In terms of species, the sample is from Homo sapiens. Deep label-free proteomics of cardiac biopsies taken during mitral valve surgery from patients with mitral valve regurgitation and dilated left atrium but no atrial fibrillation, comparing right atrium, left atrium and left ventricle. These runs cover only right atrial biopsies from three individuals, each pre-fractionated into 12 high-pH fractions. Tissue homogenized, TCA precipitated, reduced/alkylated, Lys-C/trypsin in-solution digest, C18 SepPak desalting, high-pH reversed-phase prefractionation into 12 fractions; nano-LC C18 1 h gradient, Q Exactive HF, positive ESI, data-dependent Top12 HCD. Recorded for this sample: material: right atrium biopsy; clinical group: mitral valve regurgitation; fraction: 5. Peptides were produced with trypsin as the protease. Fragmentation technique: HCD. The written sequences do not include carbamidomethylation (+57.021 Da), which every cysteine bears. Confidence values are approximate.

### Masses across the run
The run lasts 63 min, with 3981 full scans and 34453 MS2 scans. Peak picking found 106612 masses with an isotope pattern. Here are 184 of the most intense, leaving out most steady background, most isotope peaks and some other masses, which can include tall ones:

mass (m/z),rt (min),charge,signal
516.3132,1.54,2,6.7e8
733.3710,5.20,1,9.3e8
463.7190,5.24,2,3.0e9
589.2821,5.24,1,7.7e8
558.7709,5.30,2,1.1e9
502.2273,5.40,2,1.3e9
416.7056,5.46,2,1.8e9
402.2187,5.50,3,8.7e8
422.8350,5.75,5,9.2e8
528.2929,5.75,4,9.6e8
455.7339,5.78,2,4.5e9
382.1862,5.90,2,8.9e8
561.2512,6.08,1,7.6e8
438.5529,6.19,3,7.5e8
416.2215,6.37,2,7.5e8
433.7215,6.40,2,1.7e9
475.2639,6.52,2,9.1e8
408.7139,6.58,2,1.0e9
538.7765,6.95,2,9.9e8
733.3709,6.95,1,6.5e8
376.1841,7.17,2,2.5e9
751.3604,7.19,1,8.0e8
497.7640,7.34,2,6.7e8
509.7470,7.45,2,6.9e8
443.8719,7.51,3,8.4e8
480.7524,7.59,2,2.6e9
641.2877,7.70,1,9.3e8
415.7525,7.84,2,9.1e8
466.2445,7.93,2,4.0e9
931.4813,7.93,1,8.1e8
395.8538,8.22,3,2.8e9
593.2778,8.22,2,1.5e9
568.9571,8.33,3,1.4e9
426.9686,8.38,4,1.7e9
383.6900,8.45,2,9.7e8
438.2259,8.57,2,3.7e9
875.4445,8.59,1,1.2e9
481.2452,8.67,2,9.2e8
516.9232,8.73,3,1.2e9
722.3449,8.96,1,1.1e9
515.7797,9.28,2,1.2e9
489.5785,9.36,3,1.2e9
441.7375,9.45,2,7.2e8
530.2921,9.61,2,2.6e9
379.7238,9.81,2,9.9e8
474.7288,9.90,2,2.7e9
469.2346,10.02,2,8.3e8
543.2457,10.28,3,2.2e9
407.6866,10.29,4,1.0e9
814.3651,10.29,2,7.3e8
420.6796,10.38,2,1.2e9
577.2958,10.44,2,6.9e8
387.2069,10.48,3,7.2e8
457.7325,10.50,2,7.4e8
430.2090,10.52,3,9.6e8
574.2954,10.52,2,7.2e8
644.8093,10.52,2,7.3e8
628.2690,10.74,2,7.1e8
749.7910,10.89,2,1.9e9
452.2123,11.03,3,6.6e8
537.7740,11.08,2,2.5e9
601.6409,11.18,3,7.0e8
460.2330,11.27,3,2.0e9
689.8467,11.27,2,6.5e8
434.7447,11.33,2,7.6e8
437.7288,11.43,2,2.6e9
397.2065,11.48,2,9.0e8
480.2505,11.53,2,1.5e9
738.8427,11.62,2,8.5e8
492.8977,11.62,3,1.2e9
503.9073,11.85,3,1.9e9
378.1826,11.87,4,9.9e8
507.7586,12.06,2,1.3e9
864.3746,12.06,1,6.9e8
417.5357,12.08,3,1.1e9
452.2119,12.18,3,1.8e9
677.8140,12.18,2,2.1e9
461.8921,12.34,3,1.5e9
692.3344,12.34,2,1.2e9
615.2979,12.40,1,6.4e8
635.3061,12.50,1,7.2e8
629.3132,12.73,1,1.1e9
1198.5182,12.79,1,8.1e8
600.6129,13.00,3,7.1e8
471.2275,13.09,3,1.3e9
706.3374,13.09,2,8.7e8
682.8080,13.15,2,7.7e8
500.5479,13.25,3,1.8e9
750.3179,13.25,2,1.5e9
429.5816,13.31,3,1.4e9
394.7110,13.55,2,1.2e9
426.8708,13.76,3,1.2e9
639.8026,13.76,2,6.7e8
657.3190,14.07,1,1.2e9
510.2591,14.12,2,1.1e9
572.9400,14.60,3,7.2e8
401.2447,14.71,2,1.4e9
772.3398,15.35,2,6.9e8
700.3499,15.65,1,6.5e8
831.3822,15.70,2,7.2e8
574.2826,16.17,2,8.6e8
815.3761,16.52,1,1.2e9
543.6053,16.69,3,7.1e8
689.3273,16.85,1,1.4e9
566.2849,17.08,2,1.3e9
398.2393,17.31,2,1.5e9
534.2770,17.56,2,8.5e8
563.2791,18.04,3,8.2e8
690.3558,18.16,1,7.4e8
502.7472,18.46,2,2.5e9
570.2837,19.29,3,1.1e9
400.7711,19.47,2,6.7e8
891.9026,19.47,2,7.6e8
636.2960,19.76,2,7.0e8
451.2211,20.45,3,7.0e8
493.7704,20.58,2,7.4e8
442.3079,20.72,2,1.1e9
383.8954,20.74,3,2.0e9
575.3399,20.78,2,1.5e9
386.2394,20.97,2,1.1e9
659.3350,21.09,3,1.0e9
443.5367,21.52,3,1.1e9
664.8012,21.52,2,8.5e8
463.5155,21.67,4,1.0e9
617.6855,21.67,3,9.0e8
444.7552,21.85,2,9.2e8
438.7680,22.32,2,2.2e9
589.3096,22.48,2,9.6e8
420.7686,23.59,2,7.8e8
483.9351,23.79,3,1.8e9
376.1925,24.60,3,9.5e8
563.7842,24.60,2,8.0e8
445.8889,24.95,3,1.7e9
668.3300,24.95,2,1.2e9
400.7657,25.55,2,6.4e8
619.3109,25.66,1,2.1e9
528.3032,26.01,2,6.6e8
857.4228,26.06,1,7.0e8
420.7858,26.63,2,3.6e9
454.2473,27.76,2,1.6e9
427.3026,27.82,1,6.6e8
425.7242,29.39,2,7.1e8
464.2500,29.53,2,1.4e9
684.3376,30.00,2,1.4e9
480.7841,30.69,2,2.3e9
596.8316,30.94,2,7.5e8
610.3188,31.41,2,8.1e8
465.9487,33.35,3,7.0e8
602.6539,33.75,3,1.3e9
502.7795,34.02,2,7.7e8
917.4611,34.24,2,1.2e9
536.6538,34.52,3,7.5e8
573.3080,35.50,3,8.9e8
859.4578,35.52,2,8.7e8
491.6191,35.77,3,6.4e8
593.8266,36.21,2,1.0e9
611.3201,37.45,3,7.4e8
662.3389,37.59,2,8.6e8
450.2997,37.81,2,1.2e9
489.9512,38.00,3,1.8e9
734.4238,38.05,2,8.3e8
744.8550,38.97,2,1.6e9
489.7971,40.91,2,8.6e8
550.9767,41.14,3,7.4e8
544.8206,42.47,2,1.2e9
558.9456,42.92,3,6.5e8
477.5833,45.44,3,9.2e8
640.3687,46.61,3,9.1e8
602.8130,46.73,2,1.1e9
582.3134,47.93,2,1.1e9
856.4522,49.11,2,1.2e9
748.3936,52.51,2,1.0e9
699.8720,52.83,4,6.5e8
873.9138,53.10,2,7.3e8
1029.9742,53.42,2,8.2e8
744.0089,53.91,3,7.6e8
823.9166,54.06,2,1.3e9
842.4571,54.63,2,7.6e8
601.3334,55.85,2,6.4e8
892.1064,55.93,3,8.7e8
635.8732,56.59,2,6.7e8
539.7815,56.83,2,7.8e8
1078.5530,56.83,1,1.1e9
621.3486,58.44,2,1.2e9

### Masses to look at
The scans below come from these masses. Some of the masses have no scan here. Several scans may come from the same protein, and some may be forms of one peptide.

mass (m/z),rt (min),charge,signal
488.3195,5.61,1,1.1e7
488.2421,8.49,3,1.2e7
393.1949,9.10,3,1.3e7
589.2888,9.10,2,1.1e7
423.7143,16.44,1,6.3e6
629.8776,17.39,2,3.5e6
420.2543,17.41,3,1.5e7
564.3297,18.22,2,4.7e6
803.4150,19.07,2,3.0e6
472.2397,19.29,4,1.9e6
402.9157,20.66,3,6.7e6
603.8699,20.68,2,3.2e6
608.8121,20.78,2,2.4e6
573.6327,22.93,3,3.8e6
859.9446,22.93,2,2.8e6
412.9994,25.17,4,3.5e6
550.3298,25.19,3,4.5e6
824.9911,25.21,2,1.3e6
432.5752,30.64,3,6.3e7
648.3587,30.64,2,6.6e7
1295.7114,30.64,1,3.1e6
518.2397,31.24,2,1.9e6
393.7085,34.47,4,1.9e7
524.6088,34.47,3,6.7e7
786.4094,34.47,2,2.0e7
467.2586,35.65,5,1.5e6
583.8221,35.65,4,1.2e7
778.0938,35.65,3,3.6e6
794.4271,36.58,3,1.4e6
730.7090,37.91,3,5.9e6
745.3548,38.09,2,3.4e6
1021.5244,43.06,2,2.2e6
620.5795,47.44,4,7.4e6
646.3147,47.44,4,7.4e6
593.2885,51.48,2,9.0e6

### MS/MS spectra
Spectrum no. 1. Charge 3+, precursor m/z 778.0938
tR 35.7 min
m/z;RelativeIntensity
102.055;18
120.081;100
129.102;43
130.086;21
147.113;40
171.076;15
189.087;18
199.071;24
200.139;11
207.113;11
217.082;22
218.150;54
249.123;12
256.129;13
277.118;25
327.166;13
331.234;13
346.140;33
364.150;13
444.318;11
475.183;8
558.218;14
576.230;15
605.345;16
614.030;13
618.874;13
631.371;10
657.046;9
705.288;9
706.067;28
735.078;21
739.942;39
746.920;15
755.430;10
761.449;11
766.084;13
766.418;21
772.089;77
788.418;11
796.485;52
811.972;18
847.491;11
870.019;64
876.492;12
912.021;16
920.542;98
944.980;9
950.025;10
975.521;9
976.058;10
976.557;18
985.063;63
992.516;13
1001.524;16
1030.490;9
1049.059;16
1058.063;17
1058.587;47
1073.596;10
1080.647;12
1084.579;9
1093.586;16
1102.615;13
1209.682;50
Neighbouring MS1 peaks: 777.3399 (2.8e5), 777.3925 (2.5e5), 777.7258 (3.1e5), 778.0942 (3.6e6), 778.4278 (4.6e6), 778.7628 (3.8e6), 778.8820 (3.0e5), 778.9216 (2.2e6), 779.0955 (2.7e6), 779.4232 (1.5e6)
Call: ESFETFINKRPNKPAELIAK
Est. probability: 99%
Competing matches: n/a
Protein: Cullin-4A (CUL4A, Q13619)
Ion assignments: 102.055 = a1+, 120.081 = imm F, 129.102 = y1-H2O+, 130.086 = y1-NH3+, 147.113 = y1+, 189.087 = a2+, 199.071 = b2-H2O+, 200.139 = y2-H2O+, 217.082 = b2+, 218.150 = y2+, 249.123 = int(TF), 277.118 = int(FE), 331.234 = y3+, 346.140 = b3-H2O+, 364.150 = b3+, 444.318 = y4+, 475.183 = b4-H2O+, 576.230 = b5-H2O+, 618.874 = y11++, 657.046 = y17+++, 706.067 = y18+++, 735.078 = y19+++, 739.942 = y13++, 772.089 = precursor-H2O+++, 796.485 = y14++, 870.019 = y15++, 912.021 = y16-NH3++, 920.542 = y16++, 944.980 = b16++, 976.058 = y17-H2O++, 976.557 = y17-NH3++, 985.063 = y17++, 992.516 = b17-H2O++, 1001.524 = b17++, 1049.059 = b18-H2O++, 1058.063 = b18++, 1080.647 = y10+, 1084.579 = b19-H2O++, 1093.586 = b19++

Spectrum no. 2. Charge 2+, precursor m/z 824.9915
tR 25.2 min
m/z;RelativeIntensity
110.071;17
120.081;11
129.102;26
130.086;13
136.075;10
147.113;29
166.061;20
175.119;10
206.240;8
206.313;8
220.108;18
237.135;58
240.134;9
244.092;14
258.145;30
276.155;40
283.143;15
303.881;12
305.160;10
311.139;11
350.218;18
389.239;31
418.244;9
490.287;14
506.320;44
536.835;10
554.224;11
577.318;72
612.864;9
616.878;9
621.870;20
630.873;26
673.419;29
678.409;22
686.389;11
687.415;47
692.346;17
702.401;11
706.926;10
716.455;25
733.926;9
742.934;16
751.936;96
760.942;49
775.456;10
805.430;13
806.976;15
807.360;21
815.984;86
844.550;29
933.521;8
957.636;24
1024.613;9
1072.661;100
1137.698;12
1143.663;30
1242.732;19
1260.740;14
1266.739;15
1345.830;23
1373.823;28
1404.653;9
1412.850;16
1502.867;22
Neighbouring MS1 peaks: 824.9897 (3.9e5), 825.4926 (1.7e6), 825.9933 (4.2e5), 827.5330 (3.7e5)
Call: VHLRPLKLDSTLEK
Est. probability: 99%
Competing matches: n/a
Protein: Mitochondrial inner membrane m-AAA protease component AFG3L2 (AFG3L2, Q9Y4W6)
Ion assignments: 110.071 = imm H, 129.102 = y1-H2O+, 130.086 = y1-NH3+, 147.113 = y1+, 237.135 = b2+, 258.145 = y2-H2O+, 276.155 = y2+, 350.218 = b3+, 389.239 = y3+, 490.287 = y4+, 506.320 = b4+, 536.835 = b9++, 577.318 = y5+, 621.870 = b11-H2O++, 630.873 = b11++, 678.409 = b12-H2O++, 687.415 = b12++, 692.346 = y6+, 706.926 = y12++, 716.455 = b6+, 742.934 = b13-H2O++, 751.936 = b13++, 775.456 = y13++, 805.430 = y7+, 815.984 = precursor-H2O++, 844.550 = b7+, 933.521 = y8+, 957.636 = b8+, 1072.661 = b9+, 1143.663 = y10+, 1242.732 = b11-H2O+, 1260.740 = b11+, 1345.830 = a12+, 1373.823 = b12+, 1412.850 = y12+, 1502.867 = b13+

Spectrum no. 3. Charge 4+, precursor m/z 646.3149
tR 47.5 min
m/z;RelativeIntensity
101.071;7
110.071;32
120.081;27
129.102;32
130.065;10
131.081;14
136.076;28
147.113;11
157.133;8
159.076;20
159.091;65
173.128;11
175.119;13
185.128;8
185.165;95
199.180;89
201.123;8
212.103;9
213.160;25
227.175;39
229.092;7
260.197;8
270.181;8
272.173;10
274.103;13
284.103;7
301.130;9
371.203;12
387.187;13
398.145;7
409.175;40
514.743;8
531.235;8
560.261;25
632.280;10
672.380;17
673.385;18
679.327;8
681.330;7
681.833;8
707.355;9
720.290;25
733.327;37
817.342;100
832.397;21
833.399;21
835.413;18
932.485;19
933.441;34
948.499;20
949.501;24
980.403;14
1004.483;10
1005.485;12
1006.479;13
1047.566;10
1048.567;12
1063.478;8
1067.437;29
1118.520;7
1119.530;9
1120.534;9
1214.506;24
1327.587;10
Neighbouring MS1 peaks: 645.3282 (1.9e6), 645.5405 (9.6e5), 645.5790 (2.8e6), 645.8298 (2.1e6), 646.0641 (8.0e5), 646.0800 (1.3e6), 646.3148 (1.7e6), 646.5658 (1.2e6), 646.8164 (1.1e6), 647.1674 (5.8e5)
Call: LLASADDFGKVHLFSYPCCQPR isolated at M+1
Est. probability: 99%
Competing matches: n/a
Protein: Echinoderm microtubule-associated protein-like 2 (EML2, O95834)
Ion assignments: 101.071 = imm Q, 110.071 = imm H, 120.081 = imm F, 131.081 = int(AS-CO), 136.076 = imm Y, 157.133 = int(LA-CO), 159.076 = int(AS), 175.119 = y1+, 185.128 = int(LA), 199.180 = a2+, 227.175 = b2+, 272.173 = y2+, 274.103 = int(SAD), 409.175 = y6++, 560.261 = y4+, 720.290 = y5+, 817.342 = y6+, 833.399 = b8+, 980.403 = y7+, 1063.478 = y17++, 1067.437 = y8+, 1214.506 = y9+, 1327.587 = y10+

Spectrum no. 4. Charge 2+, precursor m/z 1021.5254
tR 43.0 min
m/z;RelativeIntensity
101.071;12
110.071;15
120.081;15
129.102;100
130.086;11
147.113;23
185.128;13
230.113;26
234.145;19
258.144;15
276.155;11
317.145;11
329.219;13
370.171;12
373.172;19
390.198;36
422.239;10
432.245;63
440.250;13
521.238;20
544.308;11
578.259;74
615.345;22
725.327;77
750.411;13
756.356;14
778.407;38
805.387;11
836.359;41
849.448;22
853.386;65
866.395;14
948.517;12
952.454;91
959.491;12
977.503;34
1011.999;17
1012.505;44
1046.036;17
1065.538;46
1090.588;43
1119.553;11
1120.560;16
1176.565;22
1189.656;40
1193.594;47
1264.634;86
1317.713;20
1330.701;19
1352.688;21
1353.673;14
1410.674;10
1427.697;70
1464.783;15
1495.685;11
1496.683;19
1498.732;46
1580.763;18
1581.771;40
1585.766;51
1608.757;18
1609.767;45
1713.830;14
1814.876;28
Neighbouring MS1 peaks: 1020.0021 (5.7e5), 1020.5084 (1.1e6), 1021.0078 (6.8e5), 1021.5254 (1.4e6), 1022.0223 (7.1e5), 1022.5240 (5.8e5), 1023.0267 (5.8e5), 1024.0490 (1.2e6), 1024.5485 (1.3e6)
Call: KVTQSAYAQIVQFGMNEK
Est. probability: 99%
Competing matches: n/a
Protein: Mitochondrial inner membrane m-AAA protease component AFG3L2 (AFG3L2, Q9Y4W6)
Ion assignments: 101.071 = imm Q, 120.081 = imm F, 129.102 = y1-H2O+, 130.086 = y1-NH3+, 147.113 = y1+, 230.113 = int(TQ), 258.144 = y2-H2O+, 276.155 = y2+, 317.145 = int(TQS), 329.219 = b3+, 373.172 = y3-NH3+, 390.198 = y3+, 440.250 = b4-NH3+, 521.238 = y4+, 544.308 = b5+, 578.259 = y5+, 615.345 = b6+, 725.327 = y6+, 750.411 = a7+, 778.407 = b7+, 836.359 = y7-NH3+, 849.448 = b8+, 853.386 = y7+, 952.454 = y8+, 959.491 = b9-H2O+, 977.503 = b9+, 1065.538 = y9+, 1090.588 = b10+, 1176.565 = y10-NH3+, 1189.656 = b11+, 1193.594 = y10+, 1264.634 = y11+, 1317.713 = b12+, 1410.674 = y12-NH3+, 1427.697 = y12+, 1464.783 = b13+, 1498.732 = y13+, 1585.766 = y14+, 1713.830 = y15+, 1814.876 = y16+

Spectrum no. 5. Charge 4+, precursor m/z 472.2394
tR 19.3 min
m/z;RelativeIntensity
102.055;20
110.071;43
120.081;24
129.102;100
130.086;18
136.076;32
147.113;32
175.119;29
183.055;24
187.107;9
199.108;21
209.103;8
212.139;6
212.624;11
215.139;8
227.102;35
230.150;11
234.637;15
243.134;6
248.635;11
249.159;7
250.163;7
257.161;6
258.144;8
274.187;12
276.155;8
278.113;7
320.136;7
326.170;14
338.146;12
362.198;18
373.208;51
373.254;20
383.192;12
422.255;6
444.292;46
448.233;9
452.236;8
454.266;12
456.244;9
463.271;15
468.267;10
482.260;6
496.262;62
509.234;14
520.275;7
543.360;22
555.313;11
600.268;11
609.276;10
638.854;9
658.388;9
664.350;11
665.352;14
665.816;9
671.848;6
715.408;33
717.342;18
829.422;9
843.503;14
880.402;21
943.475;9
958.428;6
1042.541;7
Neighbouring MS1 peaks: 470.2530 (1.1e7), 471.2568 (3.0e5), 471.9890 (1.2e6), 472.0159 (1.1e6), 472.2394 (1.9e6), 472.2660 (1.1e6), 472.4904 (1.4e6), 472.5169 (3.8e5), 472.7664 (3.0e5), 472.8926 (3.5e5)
Call: TKPEVLEAHYGSAEPEK isolated at M+1
Est. probability: 99%
Competing matches: n/a
Protein: Filamin-A-interacting protein 1 (FILIP1, Q7Z7B0)
Ion assignments: 102.055 = imm E, 110.071 = imm H, 129.102 = y1-H2O+, 130.086 = y1-NH3+, 136.076 = imm Y, 147.113 = y1+, 187.107 = y3++, 212.139 = b2-H2O+, 230.150 = b2+, 258.144 = y2-H2O+, 276.155 = y2+, 320.136 = int(EAH-H2O), 326.170 = int(PEV), 338.146 = int(EAH), 373.208 = y3+, 454.266 = int(KPEV), 456.244 = b4+, 509.234 = y9++, 555.313 = b5+, 600.268 = y11-H2O++, 609.276 = y11++, 665.816 = y12++, 717.342 = y7+, 880.402 = y8+

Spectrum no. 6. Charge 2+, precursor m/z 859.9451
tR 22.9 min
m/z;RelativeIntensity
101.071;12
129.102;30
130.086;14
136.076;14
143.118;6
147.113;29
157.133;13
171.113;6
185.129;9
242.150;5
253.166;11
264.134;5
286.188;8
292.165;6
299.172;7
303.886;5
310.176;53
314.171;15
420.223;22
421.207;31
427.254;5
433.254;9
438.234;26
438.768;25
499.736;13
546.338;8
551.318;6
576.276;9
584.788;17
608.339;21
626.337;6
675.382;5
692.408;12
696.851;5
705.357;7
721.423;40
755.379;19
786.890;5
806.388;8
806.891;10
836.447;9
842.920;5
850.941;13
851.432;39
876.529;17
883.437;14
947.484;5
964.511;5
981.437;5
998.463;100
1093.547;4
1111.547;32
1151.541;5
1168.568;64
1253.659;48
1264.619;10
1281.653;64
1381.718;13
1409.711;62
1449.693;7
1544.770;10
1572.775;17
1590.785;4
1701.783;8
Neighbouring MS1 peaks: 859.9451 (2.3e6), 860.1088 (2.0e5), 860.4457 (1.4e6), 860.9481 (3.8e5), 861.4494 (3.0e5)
Call: LRNAGNEQDLGIQYK
Est. probability: 99%
Competing matches: n/a
Protein: Catenin alpha-1 (CTNNA1, P35221)
Ion assignments: 101.071 = imm Q, 129.102 = y1-H2O+, 130.086 = y1-NH3+, 136.076 = imm Y, 143.118 = int(LG-CO), 147.113 = y1+, 171.113 = int(LG), 242.150 = int(IQ), 253.166 = b2-NH3+, 292.165 = y2-H2O+, 299.172 = int(GIQ), 310.176 = y2+, 420.223 = y3-H2O+, 421.207 = y3-NH3+, 438.234 = y3+, 499.736 = b9++, 551.318 = y4+, 576.276 = b11-NH3++, 584.788 = b11++, 608.339 = y5+, 626.337 = b6+, 696.851 = b13-NH3++, 705.357 = b13++, 721.423 = y6+, 755.379 = b7+, 786.890 = b14++, 836.447 = y7+, 850.941 = precursor-H2O++, 851.432 = precursor-NH3++, 883.437 = b8+, 947.484 = y8-NH3+, 964.511 = y8+, 981.437 = b9-NH3+, 998.463 = b9+, 1093.547 = y9+, 1111.547 = b10+, 1151.541 = b11-NH3+, 1168.568 = b11+, 1253.659 = a12+, 1264.619 = y11+, 1281.653 = b12+, 1381.718 = a13+, 1409.711 = b13+, 1449.693 = y13+, 1544.770 = a14+, 1572.775 = b14+

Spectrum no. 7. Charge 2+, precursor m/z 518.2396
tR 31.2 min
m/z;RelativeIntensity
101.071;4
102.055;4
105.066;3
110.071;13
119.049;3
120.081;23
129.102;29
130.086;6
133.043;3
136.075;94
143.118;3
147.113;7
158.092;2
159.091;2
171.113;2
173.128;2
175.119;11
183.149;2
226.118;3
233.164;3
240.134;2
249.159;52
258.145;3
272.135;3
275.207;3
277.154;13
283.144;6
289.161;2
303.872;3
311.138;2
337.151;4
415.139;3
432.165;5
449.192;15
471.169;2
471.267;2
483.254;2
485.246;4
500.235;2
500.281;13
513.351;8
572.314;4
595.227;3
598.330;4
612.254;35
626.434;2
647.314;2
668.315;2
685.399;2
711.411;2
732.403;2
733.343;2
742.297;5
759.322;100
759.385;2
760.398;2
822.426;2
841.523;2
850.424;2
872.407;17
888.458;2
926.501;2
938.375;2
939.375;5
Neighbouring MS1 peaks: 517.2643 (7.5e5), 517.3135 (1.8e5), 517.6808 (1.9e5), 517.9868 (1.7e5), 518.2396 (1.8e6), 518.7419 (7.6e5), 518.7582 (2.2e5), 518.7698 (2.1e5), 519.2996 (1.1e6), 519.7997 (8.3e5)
Call: YLFYCNR
Est. probability: 99%
Competing matches: n/a
Protein: E3 ubiquitin-protein ligase ARIH1 (ARIH1, Q9Y4X5)
Ion assignments: 120.081 = imm F, 133.043 = imm C(cam), 136.075 = imm Y, 158.092 = y1-NH3+, 175.119 = y1+, 249.159 = a2+, 272.135 = y2-NH3+, 277.154 = b2+, 283.144 = int(FY-CO), 289.161 = y2+, 311.138 = int(FY), 432.165 = y3-NH3+, 449.192 = y3+, 471.169 = int(FYC), 595.227 = y4-NH3+, 612.254 = y4+, 742.297 = y5-NH3+, 759.322 = y5+, 872.407 = y6+

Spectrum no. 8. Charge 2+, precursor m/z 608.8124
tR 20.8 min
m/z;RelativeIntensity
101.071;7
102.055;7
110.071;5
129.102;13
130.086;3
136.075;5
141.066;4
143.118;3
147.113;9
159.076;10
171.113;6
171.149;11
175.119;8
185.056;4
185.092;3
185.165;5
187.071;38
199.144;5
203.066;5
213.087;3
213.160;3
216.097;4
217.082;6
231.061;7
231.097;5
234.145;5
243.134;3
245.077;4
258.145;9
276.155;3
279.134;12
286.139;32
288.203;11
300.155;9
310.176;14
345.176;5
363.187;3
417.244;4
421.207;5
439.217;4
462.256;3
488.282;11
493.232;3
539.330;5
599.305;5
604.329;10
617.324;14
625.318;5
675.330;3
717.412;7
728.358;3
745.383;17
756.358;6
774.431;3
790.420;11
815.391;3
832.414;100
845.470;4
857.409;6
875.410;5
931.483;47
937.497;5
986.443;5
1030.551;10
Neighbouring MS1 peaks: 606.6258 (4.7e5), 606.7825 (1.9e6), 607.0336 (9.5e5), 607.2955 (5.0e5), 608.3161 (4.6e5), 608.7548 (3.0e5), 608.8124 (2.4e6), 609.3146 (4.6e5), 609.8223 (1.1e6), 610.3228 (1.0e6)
Call: GEVVSQEAELR
Est. probability: 99%
Competing matches: n/a
Protein: Filamin-A-interacting protein 1 (FILIP1, Q7Z7B0)
Ion assignments: 101.071 = imm Q, 102.055 = imm E, 159.076 = a2+, 171.149 = int(VV-CO), 175.119 = y1+, 187.071 = b2+, 199.144 = int(VV), 216.097 = int(SQ), 243.134 = int(EL), 258.145 = a3+, 286.139 = b3+, 288.203 = y2+, 417.244 = y3+, 488.282 = y4+, 617.324 = y5+, 728.358 = y6-NH3+, 745.383 = y6+, 815.391 = y7-NH3+, 832.414 = y7+, 931.483 = y8+, 1030.551 = y9+

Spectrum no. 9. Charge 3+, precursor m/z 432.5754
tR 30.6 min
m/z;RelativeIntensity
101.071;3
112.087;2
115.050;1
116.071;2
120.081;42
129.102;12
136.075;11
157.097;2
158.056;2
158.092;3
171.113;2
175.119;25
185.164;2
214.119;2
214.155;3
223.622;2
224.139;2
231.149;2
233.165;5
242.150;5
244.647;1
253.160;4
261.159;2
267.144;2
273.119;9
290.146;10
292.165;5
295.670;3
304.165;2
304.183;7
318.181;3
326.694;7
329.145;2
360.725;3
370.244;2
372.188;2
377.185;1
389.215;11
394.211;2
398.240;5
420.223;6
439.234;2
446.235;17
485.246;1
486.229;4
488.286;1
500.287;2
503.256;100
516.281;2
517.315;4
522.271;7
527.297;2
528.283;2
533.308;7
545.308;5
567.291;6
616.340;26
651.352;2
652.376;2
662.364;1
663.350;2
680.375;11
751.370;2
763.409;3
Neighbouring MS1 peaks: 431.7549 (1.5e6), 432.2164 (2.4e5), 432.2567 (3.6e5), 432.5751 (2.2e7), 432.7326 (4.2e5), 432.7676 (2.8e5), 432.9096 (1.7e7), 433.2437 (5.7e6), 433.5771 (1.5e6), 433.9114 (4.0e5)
Call: YKQLFLGGVDR
Est. probability: 99%
Competing matches: n/a
Protein: ADP/ATP translocase 1 (SLC25A4, P12235)
Ion assignments: 101.071 = imm Q, 112.087 = imm R-NH3, 115.050 = int(GG), 120.081 = imm F, 129.102 = int(GV-CO), 136.075 = imm Y, 157.097 = int(GV), 158.092 = y1-NH3+, 171.113 = int(LG), 175.119 = y1+, 214.119 = int(GGV), 214.155 = int(QL-CO), 223.622 = y4++, 233.165 = int(LF-CO), 242.150 = int(QL), 261.159 = int(LF), 273.119 = y2-NH3+, 290.146 = y2+, 292.165 = b2+, 318.181 = int(FLG), 329.145 = int(GGVD), 370.244 = int(KQL), 372.188 = y3-NH3+, 389.215 = y3+, 420.223 = b3+, 446.235 = y4+, 485.246 = y5-H2O+, 486.229 = y5-NH3+, 503.256 = y5+, 516.281 = b4-NH3+, 517.315 = int(KQLF), 533.308 = b4+, 616.340 = y6+, 652.376 = a5+, 662.364 = b5-H2O+, 663.350 = b5-NH3+, 680.375 = b5+, 763.409 = y7+

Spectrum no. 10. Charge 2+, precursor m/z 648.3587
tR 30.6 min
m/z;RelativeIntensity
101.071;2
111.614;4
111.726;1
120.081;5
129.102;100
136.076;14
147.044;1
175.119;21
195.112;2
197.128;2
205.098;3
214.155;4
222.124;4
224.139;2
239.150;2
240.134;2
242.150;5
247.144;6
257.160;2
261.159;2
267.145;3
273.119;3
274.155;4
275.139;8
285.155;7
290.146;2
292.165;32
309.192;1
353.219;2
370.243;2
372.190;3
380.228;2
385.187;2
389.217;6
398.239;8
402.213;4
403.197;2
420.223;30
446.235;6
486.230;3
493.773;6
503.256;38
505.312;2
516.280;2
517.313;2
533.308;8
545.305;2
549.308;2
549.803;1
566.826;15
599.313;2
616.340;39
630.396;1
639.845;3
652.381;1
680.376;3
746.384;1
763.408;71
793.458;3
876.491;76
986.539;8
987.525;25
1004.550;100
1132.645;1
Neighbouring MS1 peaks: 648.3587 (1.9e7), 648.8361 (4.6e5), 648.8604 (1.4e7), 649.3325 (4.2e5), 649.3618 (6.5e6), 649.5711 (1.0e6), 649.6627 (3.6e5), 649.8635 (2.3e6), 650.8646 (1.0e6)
Same neutral mass as scan 9, in a different charge state and at about the same time. Recurring here: that scan's b5+, y1+, y2+, y3+, y4+, y5+, y6+ and y7+.
Call: YKQLFLGGVDR
Est. probability: 99%
Competing matches: n/a
Protein: ADP/ATP translocase 1 (SLC25A4, P12235)
Ion assignments: 101.071 = imm Q, 120.081 = imm F, 136.076 = imm Y, 175.119 = y1+, 214.155 = int(QL-CO), 242.150 = int(QL), 257.160 = int(KQ), 261.159 = int(LF), 273.119 = y2-NH3+, 274.155 = b2-H2O+, 275.139 = b2-NH3+, 290.146 = y2+, 292.165 = b2+, 370.243 = int(KQL), 372.190 = y3-NH3+, 389.217 = y3+, 402.213 = b3-H2O+, 403.197 = b3-NH3+, 420.223 = b3+, 446.235 = y4+, 486.230 = y5-NH3+, 493.773 = y9-H2O++, 503.256 = y5+, 505.312 = a4+, 516.280 = b4-NH3+, 517.313 = int(KQLF), 533.308 = b4+, 566.826 = y10++, 599.313 = y6-NH3+, 616.340 = y6+, 639.845 = precursor-NH3++, 652.381 = a5+, 680.376 = b5+, 746.384 = y7-NH3+, 763.408 = y7+, 793.458 = b6+, 876.491 = y8+, 986.539 = y9-H2O+, 987.525 = y9-NH3+, 1004.550 = y9+, 1132.645 = y10+

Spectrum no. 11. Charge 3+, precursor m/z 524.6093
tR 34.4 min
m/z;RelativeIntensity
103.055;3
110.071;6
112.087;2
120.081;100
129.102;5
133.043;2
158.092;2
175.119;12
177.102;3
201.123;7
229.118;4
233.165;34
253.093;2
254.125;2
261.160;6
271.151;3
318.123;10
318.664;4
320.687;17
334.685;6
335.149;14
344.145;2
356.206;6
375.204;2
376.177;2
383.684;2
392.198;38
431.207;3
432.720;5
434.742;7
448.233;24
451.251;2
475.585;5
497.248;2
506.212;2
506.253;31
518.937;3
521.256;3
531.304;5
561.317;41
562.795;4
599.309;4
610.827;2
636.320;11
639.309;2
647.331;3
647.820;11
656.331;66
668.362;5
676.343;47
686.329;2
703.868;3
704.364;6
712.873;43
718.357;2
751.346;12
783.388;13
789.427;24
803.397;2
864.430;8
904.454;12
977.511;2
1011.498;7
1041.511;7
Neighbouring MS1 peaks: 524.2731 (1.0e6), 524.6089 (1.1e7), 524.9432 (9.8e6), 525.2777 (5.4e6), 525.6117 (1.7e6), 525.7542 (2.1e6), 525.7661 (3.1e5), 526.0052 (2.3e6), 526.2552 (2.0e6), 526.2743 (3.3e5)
Call: FLNRHDLDLICR
Est. probability: 99%
Competing matches: n/a
Protein: Serine/threonine-protein phosphatase PP1-beta catalytic subunit (PPP1CB, P62140)
Ion assignments: 110.071 = imm H, 112.087 = imm R-NH3, 120.081 = imm F, 133.043 = imm C(cam), 158.092 = y1-NH3+, 175.119 = y1+, 201.123 = int(DL-CO), 229.118 = int(DL), 233.165 = a2+, 253.093 = int(HD), 261.160 = b2+, 271.151 = int(NR), 318.123 = y2-NH3+, 334.685 = b5++, 335.149 = y2+, 344.145 = int(DLD), 375.204 = b3+, 383.684 = b6-NH3++, 392.198 = b6++, 431.207 = y3-NH3+, 448.233 = y3+, 475.585 = y11+++, 497.248 = b8-H2O++, 506.253 = b8++, 518.937 = precursor-NH3+++, 521.256 = y8++, 531.304 = b4+, 561.317 = y4+, 562.795 = b9++, 599.309 = y9++, 610.827 = b10-NH3++, 647.331 = y10-H2O++, 647.820 = y10-NH3++, 656.331 = y10++, 668.362 = b5+, 676.343 = y5+, 703.868 = y11-H2O++, 704.364 = y11-NH3++, 712.873 = y11++, 783.388 = b6+, 789.427 = y6+, 904.454 = y7+, 1011.498 = b8+, 1041.511 = y8+

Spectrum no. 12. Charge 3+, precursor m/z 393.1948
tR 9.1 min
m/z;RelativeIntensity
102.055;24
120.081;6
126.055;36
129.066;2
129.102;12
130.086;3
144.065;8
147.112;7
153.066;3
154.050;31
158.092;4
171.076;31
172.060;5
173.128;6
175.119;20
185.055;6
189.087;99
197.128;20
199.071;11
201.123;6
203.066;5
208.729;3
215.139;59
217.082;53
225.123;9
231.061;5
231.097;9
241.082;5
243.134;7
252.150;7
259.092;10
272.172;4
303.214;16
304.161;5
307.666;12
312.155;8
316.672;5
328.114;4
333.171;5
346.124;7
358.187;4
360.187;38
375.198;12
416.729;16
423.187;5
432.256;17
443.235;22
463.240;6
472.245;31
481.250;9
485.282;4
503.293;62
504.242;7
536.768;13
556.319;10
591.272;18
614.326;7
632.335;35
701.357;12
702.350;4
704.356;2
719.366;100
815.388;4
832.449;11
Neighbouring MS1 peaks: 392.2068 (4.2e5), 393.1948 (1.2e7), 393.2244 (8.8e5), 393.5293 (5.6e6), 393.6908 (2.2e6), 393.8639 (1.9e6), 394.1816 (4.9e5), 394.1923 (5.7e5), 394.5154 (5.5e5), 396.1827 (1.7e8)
Call: SEELSEAERK
Est. probability: 99%
Competing matches: n/a
Protein: Cytoglobin (CYGB, Q8WWM9)
Ion assignments: 102.055 = imm E, 129.102 = y1-H2O+, 130.086 = y1-NH3+, 147.112 = y1+, 173.128 = int(LS-CO), 189.087 = a2+, 199.071 = b2-H2O+, 201.123 = int(LS), 215.139 = int(EL-CO), 217.082 = b2+, 225.123 = int(EL-H2O), 231.097 = int(EE-CO), 241.082 = int(EE-H2O), 243.134 = int(EL), 252.150 = y4++, 259.092 = int(EE), 303.214 = y2+, 307.666 = y5-H2O++, 316.672 = y5++, 328.114 = b3-H2O+, 346.124 = b3+, 360.187 = y6++, 416.729 = y7++, 432.256 = y3+, 472.245 = y8-H2O++, 481.250 = y8++, 485.282 = y4-H2O+, 503.293 = y4+, 536.768 = y9-H2O++, 614.326 = y5-H2O+, 632.335 = y5+, 701.357 = y6-H2O+, 719.366 = y6+, 832.449 = y7+

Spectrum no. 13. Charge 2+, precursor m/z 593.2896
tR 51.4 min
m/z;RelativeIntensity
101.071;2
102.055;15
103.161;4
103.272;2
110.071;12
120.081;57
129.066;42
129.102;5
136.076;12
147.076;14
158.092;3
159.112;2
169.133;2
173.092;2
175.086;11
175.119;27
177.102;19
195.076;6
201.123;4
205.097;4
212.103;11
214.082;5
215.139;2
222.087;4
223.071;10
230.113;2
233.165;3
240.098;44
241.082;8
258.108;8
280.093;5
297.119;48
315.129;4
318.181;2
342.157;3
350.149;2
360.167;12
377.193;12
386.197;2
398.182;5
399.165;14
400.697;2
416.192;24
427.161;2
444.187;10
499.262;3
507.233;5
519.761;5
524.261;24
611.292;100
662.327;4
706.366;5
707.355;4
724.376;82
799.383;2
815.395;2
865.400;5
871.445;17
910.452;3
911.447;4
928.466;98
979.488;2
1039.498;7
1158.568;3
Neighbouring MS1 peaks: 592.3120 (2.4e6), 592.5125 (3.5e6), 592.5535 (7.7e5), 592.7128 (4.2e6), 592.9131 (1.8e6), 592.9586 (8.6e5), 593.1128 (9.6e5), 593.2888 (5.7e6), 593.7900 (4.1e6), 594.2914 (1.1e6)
Call: EQGFLSFW[+15.9949]R
Est. probability: 90%
Competing matches: n/a
Protein: ADP/ATP translocase 1 (SLC25A4, P12235)
Ion assignments: 101.071 = imm Q, 102.055 = a1+, 120.081 = imm F, 158.092 = y1-NH3+, 175.119 = y1+, 177.102 = int(GF-CO), 201.123 = int(LS), 205.097 = int(GF), 230.113 = a2+, 240.098 = b2-H2O+, 241.082 = b2-NH3+, 258.108 = b2+, 297.119 = b3-H2O+, 315.129 = b3+, 318.181 = int(GFL), 350.149 = int(FW[+15.9949]), 360.167 = y2-NH3+, 377.193 = y2+, 444.187 = b4-H2O+, 507.233 = y3-NH3+, 519.761 = y8-H2O++, 524.261 = y3+, 611.292 = y4+, 706.366 = y5-H2O+, 707.355 = y5-NH3+, 724.376 = y5+, 871.445 = y6+, 910.452 = y7-H2O+, 911.447 = y7-NH3+, 928.466 = y7+, 1039.498 = y8-NH3+

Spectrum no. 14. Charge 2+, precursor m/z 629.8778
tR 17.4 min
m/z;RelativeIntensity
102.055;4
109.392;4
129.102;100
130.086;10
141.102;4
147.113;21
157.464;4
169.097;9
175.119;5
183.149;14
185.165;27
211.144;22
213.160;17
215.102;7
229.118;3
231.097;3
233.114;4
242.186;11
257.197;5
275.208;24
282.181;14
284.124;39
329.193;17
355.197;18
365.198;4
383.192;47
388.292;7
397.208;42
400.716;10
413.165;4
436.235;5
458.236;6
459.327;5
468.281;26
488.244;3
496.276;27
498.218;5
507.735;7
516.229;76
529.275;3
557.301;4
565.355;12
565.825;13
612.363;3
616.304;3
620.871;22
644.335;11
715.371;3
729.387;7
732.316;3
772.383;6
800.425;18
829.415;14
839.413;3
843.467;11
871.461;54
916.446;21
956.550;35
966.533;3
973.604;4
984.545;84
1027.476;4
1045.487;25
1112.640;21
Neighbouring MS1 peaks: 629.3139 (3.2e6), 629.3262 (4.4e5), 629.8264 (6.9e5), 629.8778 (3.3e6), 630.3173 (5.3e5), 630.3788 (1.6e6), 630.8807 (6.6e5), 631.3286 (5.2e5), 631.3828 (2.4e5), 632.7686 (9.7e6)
Call: ERSGVSLAALKK
Est. probability: 99%
Competing matches: n/a
Protein: Histone H1.2 (H1-2, P16403) (or a close relative)
Ion assignments: 102.055 = a1+, 129.102 = y1-H2O+, 130.086 = y1-NH3+, 147.113 = y1+, 257.197 = y2-H2O+, 275.208 = y2+, 365.198 = b7++, 388.292 = y3+, 400.716 = b8++, 436.235 = b9++, 459.327 = y4+, 529.275 = b5+, 565.355 = y11++, 616.304 = b6+, 620.871 = precursor-H2O++, 729.387 = b7+, 800.425 = b8+, 843.467 = a9+, 871.461 = b9+, 956.550 = a10+, 966.533 = b10-H2O+, 973.604 = y10+, 984.545 = b10+, 1112.640 = b11+

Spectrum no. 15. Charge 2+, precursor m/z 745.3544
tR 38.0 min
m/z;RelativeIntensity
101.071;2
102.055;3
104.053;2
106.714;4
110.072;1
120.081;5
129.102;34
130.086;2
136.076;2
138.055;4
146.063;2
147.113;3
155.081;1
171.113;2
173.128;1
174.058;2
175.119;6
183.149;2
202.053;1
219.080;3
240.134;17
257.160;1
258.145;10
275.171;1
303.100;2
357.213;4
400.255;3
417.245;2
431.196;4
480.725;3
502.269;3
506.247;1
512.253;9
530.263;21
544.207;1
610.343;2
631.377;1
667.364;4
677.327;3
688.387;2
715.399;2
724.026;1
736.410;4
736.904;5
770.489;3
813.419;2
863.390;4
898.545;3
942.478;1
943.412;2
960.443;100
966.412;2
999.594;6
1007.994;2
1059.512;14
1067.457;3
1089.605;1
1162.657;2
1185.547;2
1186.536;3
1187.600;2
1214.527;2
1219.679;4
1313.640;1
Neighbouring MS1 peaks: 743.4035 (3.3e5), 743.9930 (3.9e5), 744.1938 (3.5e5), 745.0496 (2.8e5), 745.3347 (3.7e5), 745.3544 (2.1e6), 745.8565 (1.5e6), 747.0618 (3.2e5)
Call: [+42.0106]-MEKVPGEMEIER
Est. probability: 99%
Competing matches: n/a
Protein: Cytoglobin (CYGB, Q8WWM9)
Ion assignments: 102.055 = imm E, 104.053 = imm M, 146.063 = a1+, 155.081 = int(PG), 174.058 = b1+, 175.119 = y1+, 240.134 = int(EK-H2O), 258.145 = int(EK), 303.100 = b2+, 357.213 = int(EKV), 417.245 = y3+, 431.196 = b3+, 480.725 = y8++, 502.269 = a4+, 512.253 = b4-H2O+, 530.263 = b4+, 544.207 = int(PGEME), 677.327 = y5+, 863.390 = y7+, 943.412 = y8-NH3+, 960.443 = y8+, 1059.512 = y9+, 1186.536 = b10+, 1187.600 = y10+

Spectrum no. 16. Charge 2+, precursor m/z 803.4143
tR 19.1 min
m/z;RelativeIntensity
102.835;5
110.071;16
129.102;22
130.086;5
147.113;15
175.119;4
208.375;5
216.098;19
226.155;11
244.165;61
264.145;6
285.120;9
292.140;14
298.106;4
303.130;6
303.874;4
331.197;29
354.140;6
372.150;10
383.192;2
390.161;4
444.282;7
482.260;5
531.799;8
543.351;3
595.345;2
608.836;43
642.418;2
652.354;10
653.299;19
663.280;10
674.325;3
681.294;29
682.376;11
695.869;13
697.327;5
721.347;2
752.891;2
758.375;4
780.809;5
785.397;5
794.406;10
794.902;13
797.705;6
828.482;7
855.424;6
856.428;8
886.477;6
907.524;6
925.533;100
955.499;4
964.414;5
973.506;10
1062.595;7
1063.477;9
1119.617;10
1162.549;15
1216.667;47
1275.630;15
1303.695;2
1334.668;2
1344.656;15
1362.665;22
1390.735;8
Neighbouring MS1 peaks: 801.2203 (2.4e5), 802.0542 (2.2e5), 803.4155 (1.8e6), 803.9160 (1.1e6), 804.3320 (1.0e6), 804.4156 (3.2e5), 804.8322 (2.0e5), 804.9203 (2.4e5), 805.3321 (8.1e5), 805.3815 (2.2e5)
Call: TNSSPGHPGEVVLSPK
Est. probability: 99%
Competing matches: n/a
Protein: Filamin-A-interacting protein 1 (FILIP1, Q7Z7B0)
Ion assignments: 110.071 = imm H, 129.102 = y1-H2O+, 130.086 = y1-NH3+, 147.113 = y1+, 216.098 = b2+, 226.155 = y2-H2O+, 244.165 = y2+, 285.120 = b3-H2O+, 292.140 = int(PGH), 303.130 = b3+, 331.197 = y3+, 372.150 = b4-H2O+, 383.192 = int(PGEV), 390.161 = b4+, 444.282 = y4+, 482.260 = int(PGEVV), 531.799 = y10++, 543.351 = y5+, 595.345 = int(PGEVVL), 608.836 = y12++, 642.418 = y6+, 652.354 = y13++, 653.299 = a7+, 663.280 = b7-H2O+, 681.294 = b7+, 695.869 = y14++, 752.891 = y15++, 794.406 = precursor-H2O++, 794.902 = precursor-NH3++, 828.482 = y8+, 907.524 = y9-H2O+, 925.533 = y9+, 964.414 = b10+, 1062.595 = y10+, 1063.477 = b11+, 1119.617 = y11+, 1162.549 = b12+, 1216.667 = y12+, 1275.630 = b13+, 1303.695 = y13+, 1334.668 = a14+, 1344.656 = b14-H2O+, 1362.665 = b14+, 1390.735 = y14+

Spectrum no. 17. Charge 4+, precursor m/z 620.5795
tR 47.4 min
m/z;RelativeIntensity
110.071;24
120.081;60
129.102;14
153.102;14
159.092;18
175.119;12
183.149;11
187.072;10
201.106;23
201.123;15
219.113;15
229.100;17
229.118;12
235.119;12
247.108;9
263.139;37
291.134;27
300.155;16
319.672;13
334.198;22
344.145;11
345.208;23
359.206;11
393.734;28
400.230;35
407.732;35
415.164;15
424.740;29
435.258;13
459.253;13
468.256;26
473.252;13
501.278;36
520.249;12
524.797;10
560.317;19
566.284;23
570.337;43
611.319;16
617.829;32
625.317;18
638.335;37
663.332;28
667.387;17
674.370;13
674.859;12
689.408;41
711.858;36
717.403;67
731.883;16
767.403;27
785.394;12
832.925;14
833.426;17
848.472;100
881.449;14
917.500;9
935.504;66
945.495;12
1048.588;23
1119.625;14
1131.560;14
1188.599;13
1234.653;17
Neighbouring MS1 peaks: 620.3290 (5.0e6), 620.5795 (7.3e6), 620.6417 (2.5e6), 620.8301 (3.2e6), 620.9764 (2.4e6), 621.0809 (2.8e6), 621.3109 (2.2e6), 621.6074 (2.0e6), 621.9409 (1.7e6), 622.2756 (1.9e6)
Call: RKGVEFPMADLDALSPIHTPQR isolated at M+1
Est. probability: 99%
Competing matches: n/a
Protein: TOM1-like protein 2 (TOM1L2, Q6ZVM7)
Ion assignments: 110.071 = imm H, 120.081 = imm F, 175.119 = y1+, 187.072 = int(AD), 201.106 = int(PM-CO), 201.123 = int(LS), 229.100 = int(PM), 229.118 = int(VE), 300.155 = int(ADL), 319.672 = y5++, 344.145 = int(DLD), 359.206 = b6++, 400.230 = y3+, 407.732 = b7++, 415.164 = int(PMAD), 424.740 = y7++, 459.253 = y8-H2O++, 468.256 = y8++, 473.252 = b8++, 501.278 = y4+, 524.797 = y9++, 560.317 = y10++, 566.284 = b10++, 570.337 = b5+, 617.829 = y11++, 638.335 = y5+, 674.370 = y12++, 689.408 = a6+, 717.403 = b6+, 731.883 = y13++, 767.403 = y14++, 832.925 = y15++, 833.426 = y15++ isotope, 848.472 = y7+, 881.449 = y16++, 917.500 = y8-H2O+, 935.504 = y8+, 945.495 = b8+, 1048.588 = y9+, 1119.625 = y10+, 1131.560 = b10+, 1234.653 = y11+

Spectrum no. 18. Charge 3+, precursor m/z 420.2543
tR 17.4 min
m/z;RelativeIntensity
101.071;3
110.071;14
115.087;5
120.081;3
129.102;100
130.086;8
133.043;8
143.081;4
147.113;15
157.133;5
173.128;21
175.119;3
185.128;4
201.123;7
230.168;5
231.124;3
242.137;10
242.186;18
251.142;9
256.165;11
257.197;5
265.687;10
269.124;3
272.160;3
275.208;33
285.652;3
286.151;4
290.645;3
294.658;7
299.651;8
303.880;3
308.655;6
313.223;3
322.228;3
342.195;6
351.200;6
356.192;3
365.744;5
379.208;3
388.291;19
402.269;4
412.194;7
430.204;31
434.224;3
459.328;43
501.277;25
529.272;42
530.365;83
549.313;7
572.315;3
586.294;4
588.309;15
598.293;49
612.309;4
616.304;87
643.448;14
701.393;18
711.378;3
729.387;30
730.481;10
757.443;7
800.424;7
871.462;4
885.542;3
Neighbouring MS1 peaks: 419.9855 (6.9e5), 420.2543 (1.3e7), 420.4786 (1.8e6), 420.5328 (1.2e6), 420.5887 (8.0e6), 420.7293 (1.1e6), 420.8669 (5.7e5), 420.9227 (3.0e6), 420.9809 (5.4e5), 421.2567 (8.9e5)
The same neutral mass as scan 14, in a different charge state and at about the same time. The peaks in common include that scan's b6+, b7+, b8+, b9+, y1+, y2+, y3+ and y4+.
Call: ERSGVSLAALKK
Est. probability: 99%
Competing matches: n/a
Protein: Histone H1.2 (H1-2, P16403) (or a close relative)
Ion assignments: 115.087 = int(AA-CO), 129.102 = y1-H2O+, 130.086 = y1-NH3+, 143.081 = int(AA), 147.113 = y1+, 157.133 = int(LA-CO), 173.128 = int(SL-CO), 185.128 = int(LA), 201.123 = int(SL), 230.168 = y4++, 242.186 = int(LK), 256.165 = int(LAA), 257.197 = y2-H2O+, 265.687 = y5++, 269.124 = b2-NH3+, 272.160 = int(SLA), 275.208 = y2+, 286.151 = b2+, 299.651 = b6-H2O++, 308.655 = b6++, 313.223 = int(ALK), 322.228 = y6++, 356.192 = b7-H2O++, 365.744 = y7++, 388.291 = y3+, 412.194 = b4-H2O+, 430.204 = b4+, 459.328 = y4+, 501.277 = a5+, 529.272 = b5+, 530.365 = y5+, 588.309 = a6+, 598.293 = b6-H2O+, 616.304 = b6+, 643.448 = y6+, 701.393 = a7+, 711.378 = b7-H2O+, 729.387 = b7+, 730.481 = y7+, 800.424 = b8+, 871.462 = b9+

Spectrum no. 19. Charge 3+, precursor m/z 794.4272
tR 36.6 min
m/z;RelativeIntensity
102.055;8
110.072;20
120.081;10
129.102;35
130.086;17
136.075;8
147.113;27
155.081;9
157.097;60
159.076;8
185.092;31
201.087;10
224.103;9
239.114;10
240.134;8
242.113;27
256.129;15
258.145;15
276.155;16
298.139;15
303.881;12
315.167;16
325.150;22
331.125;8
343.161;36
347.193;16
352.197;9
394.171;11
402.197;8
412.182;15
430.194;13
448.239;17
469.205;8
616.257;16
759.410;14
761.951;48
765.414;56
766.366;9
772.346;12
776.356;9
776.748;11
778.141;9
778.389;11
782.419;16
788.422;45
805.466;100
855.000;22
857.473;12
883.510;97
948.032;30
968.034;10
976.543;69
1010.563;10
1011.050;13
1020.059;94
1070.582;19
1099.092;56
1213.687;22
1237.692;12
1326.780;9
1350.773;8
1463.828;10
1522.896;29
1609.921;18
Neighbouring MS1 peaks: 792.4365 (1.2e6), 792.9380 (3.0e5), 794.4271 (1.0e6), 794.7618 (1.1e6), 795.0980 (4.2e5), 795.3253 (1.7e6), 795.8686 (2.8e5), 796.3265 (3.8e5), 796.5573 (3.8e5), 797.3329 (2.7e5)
Call: SPGTSGEGVSPVITVRPVNVTAEK
Est. probability: 99%
Competing matches: n/a
Protein: Filamin-A-interacting protein 1 (FILIP1, Q7Z7B0)
Ion assignments: 102.055 = imm E, 129.102 = y1-H2O+, 130.086 = y1-NH3+, 147.113 = y1+, 155.081 = int(PG), 157.097 = a2+, 159.076 = int(GT), 185.092 = b2+, 201.087 = int(AE), 224.103 = b3-H2O+, 242.113 = b3+, 256.129 = int(PGT), 258.145 = y2-H2O+, 276.155 = y2+, 315.167 = a4+, 325.150 = b4-H2O+, 331.125 = int(SGEG), 343.161 = b4+, 347.193 = y3+, 402.197 = a5+, 412.182 = b5-H2O+, 430.194 = b5+, 448.239 = y4+, 469.205 = b6-H2O+, 616.257 = b7+, 761.951 = y14++, 765.414 = y23+++, 772.346 = b9+, 788.422 = precursor-H2O+++, 805.466 = y15++, 855.000 = y16++, 857.473 = y8+, 883.510 = y17++, 948.032 = y18++, 968.034 = y19-NH3++, 976.543 = y19++, 1011.050 = y20-H2O++, 1020.059 = y20++, 1070.582 = y21++, 1099.092 = y22++, 1213.687 = y11+, 1326.780 = y12+, 1522.896 = y14+, 1609.921 = y15+

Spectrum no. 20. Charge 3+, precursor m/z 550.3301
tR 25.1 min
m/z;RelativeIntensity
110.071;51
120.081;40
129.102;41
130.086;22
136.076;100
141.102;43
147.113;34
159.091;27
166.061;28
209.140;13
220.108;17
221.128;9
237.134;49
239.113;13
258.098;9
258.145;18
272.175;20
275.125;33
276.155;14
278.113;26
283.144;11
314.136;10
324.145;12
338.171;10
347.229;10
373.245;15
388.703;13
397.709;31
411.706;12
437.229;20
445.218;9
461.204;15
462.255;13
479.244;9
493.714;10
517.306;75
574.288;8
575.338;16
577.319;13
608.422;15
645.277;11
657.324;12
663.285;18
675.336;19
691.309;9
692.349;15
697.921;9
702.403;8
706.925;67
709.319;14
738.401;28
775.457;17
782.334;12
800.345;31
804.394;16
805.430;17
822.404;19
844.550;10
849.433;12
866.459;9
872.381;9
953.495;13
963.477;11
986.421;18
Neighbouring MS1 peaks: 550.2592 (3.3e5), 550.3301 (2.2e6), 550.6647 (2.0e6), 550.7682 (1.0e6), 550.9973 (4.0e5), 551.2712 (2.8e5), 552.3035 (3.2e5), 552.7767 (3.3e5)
The same neutral mass as scan 2, in a different charge state and at about the same time. The peaks in common include that scan's b7+, y1+, y2+, y5+, y6+, y7+, y12++ and y13++.
Call: VHLRPLKLDSTLEK
Est. probability: 99%
Competing matches: n/a
Protein: Mitochondrial inner membrane m-AAA protease component AFG3L2 (AFG3L2, Q9Y4W6)
Ion assignments: 110.071 = imm H, 129.102 = y1-H2O+, 130.086 = y1-NH3+, 147.113 = y1+, 209.140 = a2+, 237.134 = b2+, 258.145 = y2-H2O+, 276.155 = y2+, 517.306 = y13+++, 577.319 = y5+, 692.349 = y6+, 697.921 = y12-H2O++, 706.925 = y12++, 775.457 = y13++, 805.430 = y7+, 844.550 = b7+

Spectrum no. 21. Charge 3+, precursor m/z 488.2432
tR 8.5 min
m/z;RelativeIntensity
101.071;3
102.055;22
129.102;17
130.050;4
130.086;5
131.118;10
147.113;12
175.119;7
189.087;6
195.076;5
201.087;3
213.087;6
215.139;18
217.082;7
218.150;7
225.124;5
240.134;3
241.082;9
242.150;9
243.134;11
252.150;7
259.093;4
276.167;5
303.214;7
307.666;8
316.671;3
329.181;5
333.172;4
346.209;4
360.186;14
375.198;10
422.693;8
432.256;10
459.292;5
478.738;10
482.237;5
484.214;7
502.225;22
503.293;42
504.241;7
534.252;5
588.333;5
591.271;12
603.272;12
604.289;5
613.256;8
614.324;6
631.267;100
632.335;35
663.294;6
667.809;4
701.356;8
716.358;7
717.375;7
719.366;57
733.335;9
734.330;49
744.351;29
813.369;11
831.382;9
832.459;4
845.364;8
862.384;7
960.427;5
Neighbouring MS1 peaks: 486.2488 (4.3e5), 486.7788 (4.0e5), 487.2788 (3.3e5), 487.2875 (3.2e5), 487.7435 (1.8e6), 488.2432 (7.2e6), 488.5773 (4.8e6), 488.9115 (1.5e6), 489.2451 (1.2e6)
Against scan 12, the neutral mass is about 285.15 Da heavier. Recurring here: scan 12's y2+, y3+, y4+, y4++, y5+, y5++, y6+ and y6++. Shifted by that mass: that scan's b2+ to 502.225 (b4+ here), b3+ to 631.267 (b5+ here).
Call: ERSEELSEAERK
Est. probability: 99%
Competing matches: n/a
Protein: Cytoglobin (CYGB, Q8WWM9)
Ion assignments: 102.055 = a1+, 129.102 = y1-H2O+, 130.086 = y1-NH3+, 147.113 = y1+, 189.087 = int(SE-CO), 201.087 = int(EA), 215.139 = int(EL-CO), 217.082 = int(SE), 225.124 = int(EL-H2O), 241.082 = int(EE-H2O), 243.134 = int(EL), 252.150 = y4++, 259.093 = int(EE), 303.214 = y2+, 307.666 = y5-H2O++, 316.671 = y5++, 360.186 = y6++, 432.256 = y3+, 482.237 = precursor-H2O+++, 484.214 = b4-H2O+, 502.225 = b4+, 503.293 = y4+, 603.272 = a5+, 613.256 = b5-H2O+, 614.324 = y5-H2O+, 631.267 = b5+, 632.335 = y5+, 701.356 = y6-H2O+, 716.358 = a6+, 719.366 = y6+, 744.351 = b6+, 813.369 = b7-H2O+, 831.382 = b7+, 960.427 = b8+

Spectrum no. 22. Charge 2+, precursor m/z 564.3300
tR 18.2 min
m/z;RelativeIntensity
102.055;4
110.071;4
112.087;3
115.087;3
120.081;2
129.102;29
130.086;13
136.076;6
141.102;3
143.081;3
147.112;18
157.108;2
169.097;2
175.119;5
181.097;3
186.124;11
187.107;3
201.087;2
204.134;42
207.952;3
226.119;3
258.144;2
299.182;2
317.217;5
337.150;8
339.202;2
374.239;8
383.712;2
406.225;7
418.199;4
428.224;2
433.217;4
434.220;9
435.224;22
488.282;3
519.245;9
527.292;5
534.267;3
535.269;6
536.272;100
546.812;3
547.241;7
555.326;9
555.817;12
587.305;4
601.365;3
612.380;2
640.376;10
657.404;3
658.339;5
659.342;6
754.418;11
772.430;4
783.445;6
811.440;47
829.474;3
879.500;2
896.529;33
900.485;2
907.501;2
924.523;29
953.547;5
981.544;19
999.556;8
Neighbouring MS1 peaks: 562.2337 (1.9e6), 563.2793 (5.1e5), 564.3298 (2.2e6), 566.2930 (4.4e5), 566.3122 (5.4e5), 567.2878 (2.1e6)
Call: AAREVLNGLGK
Est. probability: 99%
Competing matches: n/a
Protein: Amine oxidase [flavin-containing] A (MAOA, P21397)
Ion assignments: 102.055 = imm E, 112.087 = imm R-NH3, 115.087 = a2+, 129.102 = y1-H2O+, 130.086 = y1-NH3+, 143.081 = b2+, 147.112 = y1+, 186.124 = y2-H2O+, 187.107 = y2-NH3+, 204.134 = y2+, 299.182 = b3+, 317.217 = y3+, 374.239 = y4+, 406.225 = b8++, 428.224 = b4+, 488.282 = y5+, 527.292 = b5+, 555.326 = precursor-H2O++, 555.817 = precursor-NH3++, 601.365 = y6+, 612.380 = a6+, 640.376 = b6+, 754.418 = b7+, 783.445 = a8+, 811.440 = b8+, 829.474 = y8+, 896.529 = a9+, 907.501 = b9-NH3+, 924.523 = b9+, 953.547 = a10+, 981.544 = b10+

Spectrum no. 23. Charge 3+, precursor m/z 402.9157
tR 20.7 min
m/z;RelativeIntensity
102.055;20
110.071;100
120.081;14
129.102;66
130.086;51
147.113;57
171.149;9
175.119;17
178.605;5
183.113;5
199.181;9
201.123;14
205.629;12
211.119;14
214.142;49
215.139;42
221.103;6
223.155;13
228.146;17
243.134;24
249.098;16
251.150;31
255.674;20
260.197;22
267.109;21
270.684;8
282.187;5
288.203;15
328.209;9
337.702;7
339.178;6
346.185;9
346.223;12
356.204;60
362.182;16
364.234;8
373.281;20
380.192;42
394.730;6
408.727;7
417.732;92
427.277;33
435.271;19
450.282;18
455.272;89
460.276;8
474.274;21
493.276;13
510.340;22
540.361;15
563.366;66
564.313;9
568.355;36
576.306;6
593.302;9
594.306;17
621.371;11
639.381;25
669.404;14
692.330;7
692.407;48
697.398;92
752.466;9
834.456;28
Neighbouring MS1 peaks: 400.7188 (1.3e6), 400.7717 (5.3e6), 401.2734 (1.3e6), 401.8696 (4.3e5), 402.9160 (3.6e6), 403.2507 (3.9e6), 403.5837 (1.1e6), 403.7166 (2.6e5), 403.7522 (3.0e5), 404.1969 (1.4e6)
Call: ARQVLEHLLK
Est. probability: 99%
Competing matches: n/a
Protein: Vacuolar-sorting protein SNF8 (SNF8, Q96H20)
Ion assignments: 102.055 = imm E, 110.071 = imm H, 129.102 = y1-H2O+, 130.086 = y1-NH3+, 147.113 = y1+, 178.605 = b3++, 211.119 = b2-NH3+, 215.139 = int(LE-CO), 223.155 = int(HL-CO), 228.146 = b2+, 243.134 = int(LE), 249.098 = int(EH-H2O), 251.150 = int(HL), 255.674 = y4++, 260.197 = y2+, 267.109 = int(EH), 328.209 = a3+, 339.178 = b3-NH3+, 356.204 = b3+, 362.182 = int(LEH-H2O), 364.234 = int(HLL), 373.281 = y3+, 380.192 = int(LEH), 408.727 = b7-H2O++, 417.732 = b7++, 427.277 = a4+, 455.272 = b4+, 474.274 = b8++, 493.276 = int(LEHL), 510.340 = y4+, 540.361 = a5+, 568.355 = b5+, 621.371 = y5-H2O+, 639.381 = y5+, 669.404 = a6+, 697.398 = b6+, 752.466 = y6+, 834.456 = b7+

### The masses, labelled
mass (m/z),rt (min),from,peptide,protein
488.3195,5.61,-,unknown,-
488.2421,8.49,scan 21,ERSEELSEAERK,CYGB
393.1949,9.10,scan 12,SEELSEAERK,CYGB
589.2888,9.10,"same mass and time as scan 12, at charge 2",SEELSEAERK,CYGB
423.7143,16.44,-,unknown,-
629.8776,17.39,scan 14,ERSGVSLAALKK,H1-2 (or a close relative)
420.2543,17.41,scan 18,ERSGVSLAALKK,H1-2 (or a close relative)
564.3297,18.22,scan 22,AAREVLNGLGK,MAOA
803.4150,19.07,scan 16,TNSSPGHPGEVVLSPK,FILIP1
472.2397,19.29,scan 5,TKPEVLEAHYGSAEPEK isolated at M+1,FILIP1
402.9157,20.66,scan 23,ARQVLEHLLK,SNF8
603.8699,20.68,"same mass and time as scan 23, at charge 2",ARQVLEHLLK,SNF8
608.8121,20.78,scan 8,GEVVSQEAELR,FILIP1
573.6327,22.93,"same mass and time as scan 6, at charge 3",LRNAGNEQDLGIQYK,CTNNA1
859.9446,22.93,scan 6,LRNAGNEQDLGIQYK,CTNNA1
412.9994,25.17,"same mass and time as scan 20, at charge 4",VHLRPLKLDSTLEK,AFG3L2
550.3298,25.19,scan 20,VHLRPLKLDSTLEK,AFG3L2
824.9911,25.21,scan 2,VHLRPLKLDSTLEK,AFG3L2
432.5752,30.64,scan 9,YKQLFLGGVDR,SLC25A4
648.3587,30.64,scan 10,YKQLFLGGVDR,SLC25A4
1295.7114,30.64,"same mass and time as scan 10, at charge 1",YKQLFLGGVDR,SLC25A4
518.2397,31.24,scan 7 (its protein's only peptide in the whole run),YLFYCNR,ARIH1 (rests on one peptide)
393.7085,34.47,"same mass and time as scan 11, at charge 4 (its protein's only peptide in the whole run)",FLNRHDLDLICR,PPP1CB (rests on one peptide)
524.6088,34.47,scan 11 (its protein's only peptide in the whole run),FLNRHDLDLICR,PPP1CB (rests on one peptide)
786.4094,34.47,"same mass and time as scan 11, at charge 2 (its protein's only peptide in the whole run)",FLNRHDLDLICR,PPP1CB (rests on one peptide)
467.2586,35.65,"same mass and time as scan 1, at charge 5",ESFETFINKRPNKPAELIAK,CUL4A
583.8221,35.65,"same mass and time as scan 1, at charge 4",ESFETFINKRPNKPAELIAK,CUL4A
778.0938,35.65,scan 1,ESFETFINKRPNKPAELIAK,CUL4A
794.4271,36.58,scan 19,SPGTSGEGVSPVITVRPVNVTAEK,FILIP1
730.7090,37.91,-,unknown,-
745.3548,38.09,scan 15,[+42.0106]-MEKVPGEMEIER,CYGB
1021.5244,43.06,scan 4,KVTQSAYAQIVQFGMNEK,AFG3L2
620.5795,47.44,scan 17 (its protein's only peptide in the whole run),RKGVEFPMADLDALSPIHTPQR isolated at M+1,TOM1L2 (rests on one peptide)
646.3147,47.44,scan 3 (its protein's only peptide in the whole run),LLASADDFGKVHLFSYPCCQPR isolated at M+1,EML2 (rests on one peptide)
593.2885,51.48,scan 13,EQGFLSFW[+15.9949]R,SLC25A4

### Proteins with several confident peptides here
- Scans 2, 4 and 20: 2 peptides of Mitochondrial inner membrane m-AAA protease component AFG3L2 (AFG3L2, Q9Y4W6). These scans cover residues 489-502 and 652-669 of its 797 residues.
- Scans 5, 8, 16 and 19: 4 peptides of Filamin-A-interacting protein 1 (FILIP1, Q7Z7B0). These scans cover residues 106-122, 697-707, 890-905 and 1078-1101 of its 1213 residues.
- Scans 9, 10 and 13: 2 peptides of ADP/ATP translocase 1 (SLC25A4, P12235). These scans cover residues 64-72 and 95-105 of its 298 residues.
- Scans 12, 15 and 21: 3 peptides of Cytoglobin (CYGB, Q8WWM9). These scans cover residues 1-12 and 14-25 of its 190 residues.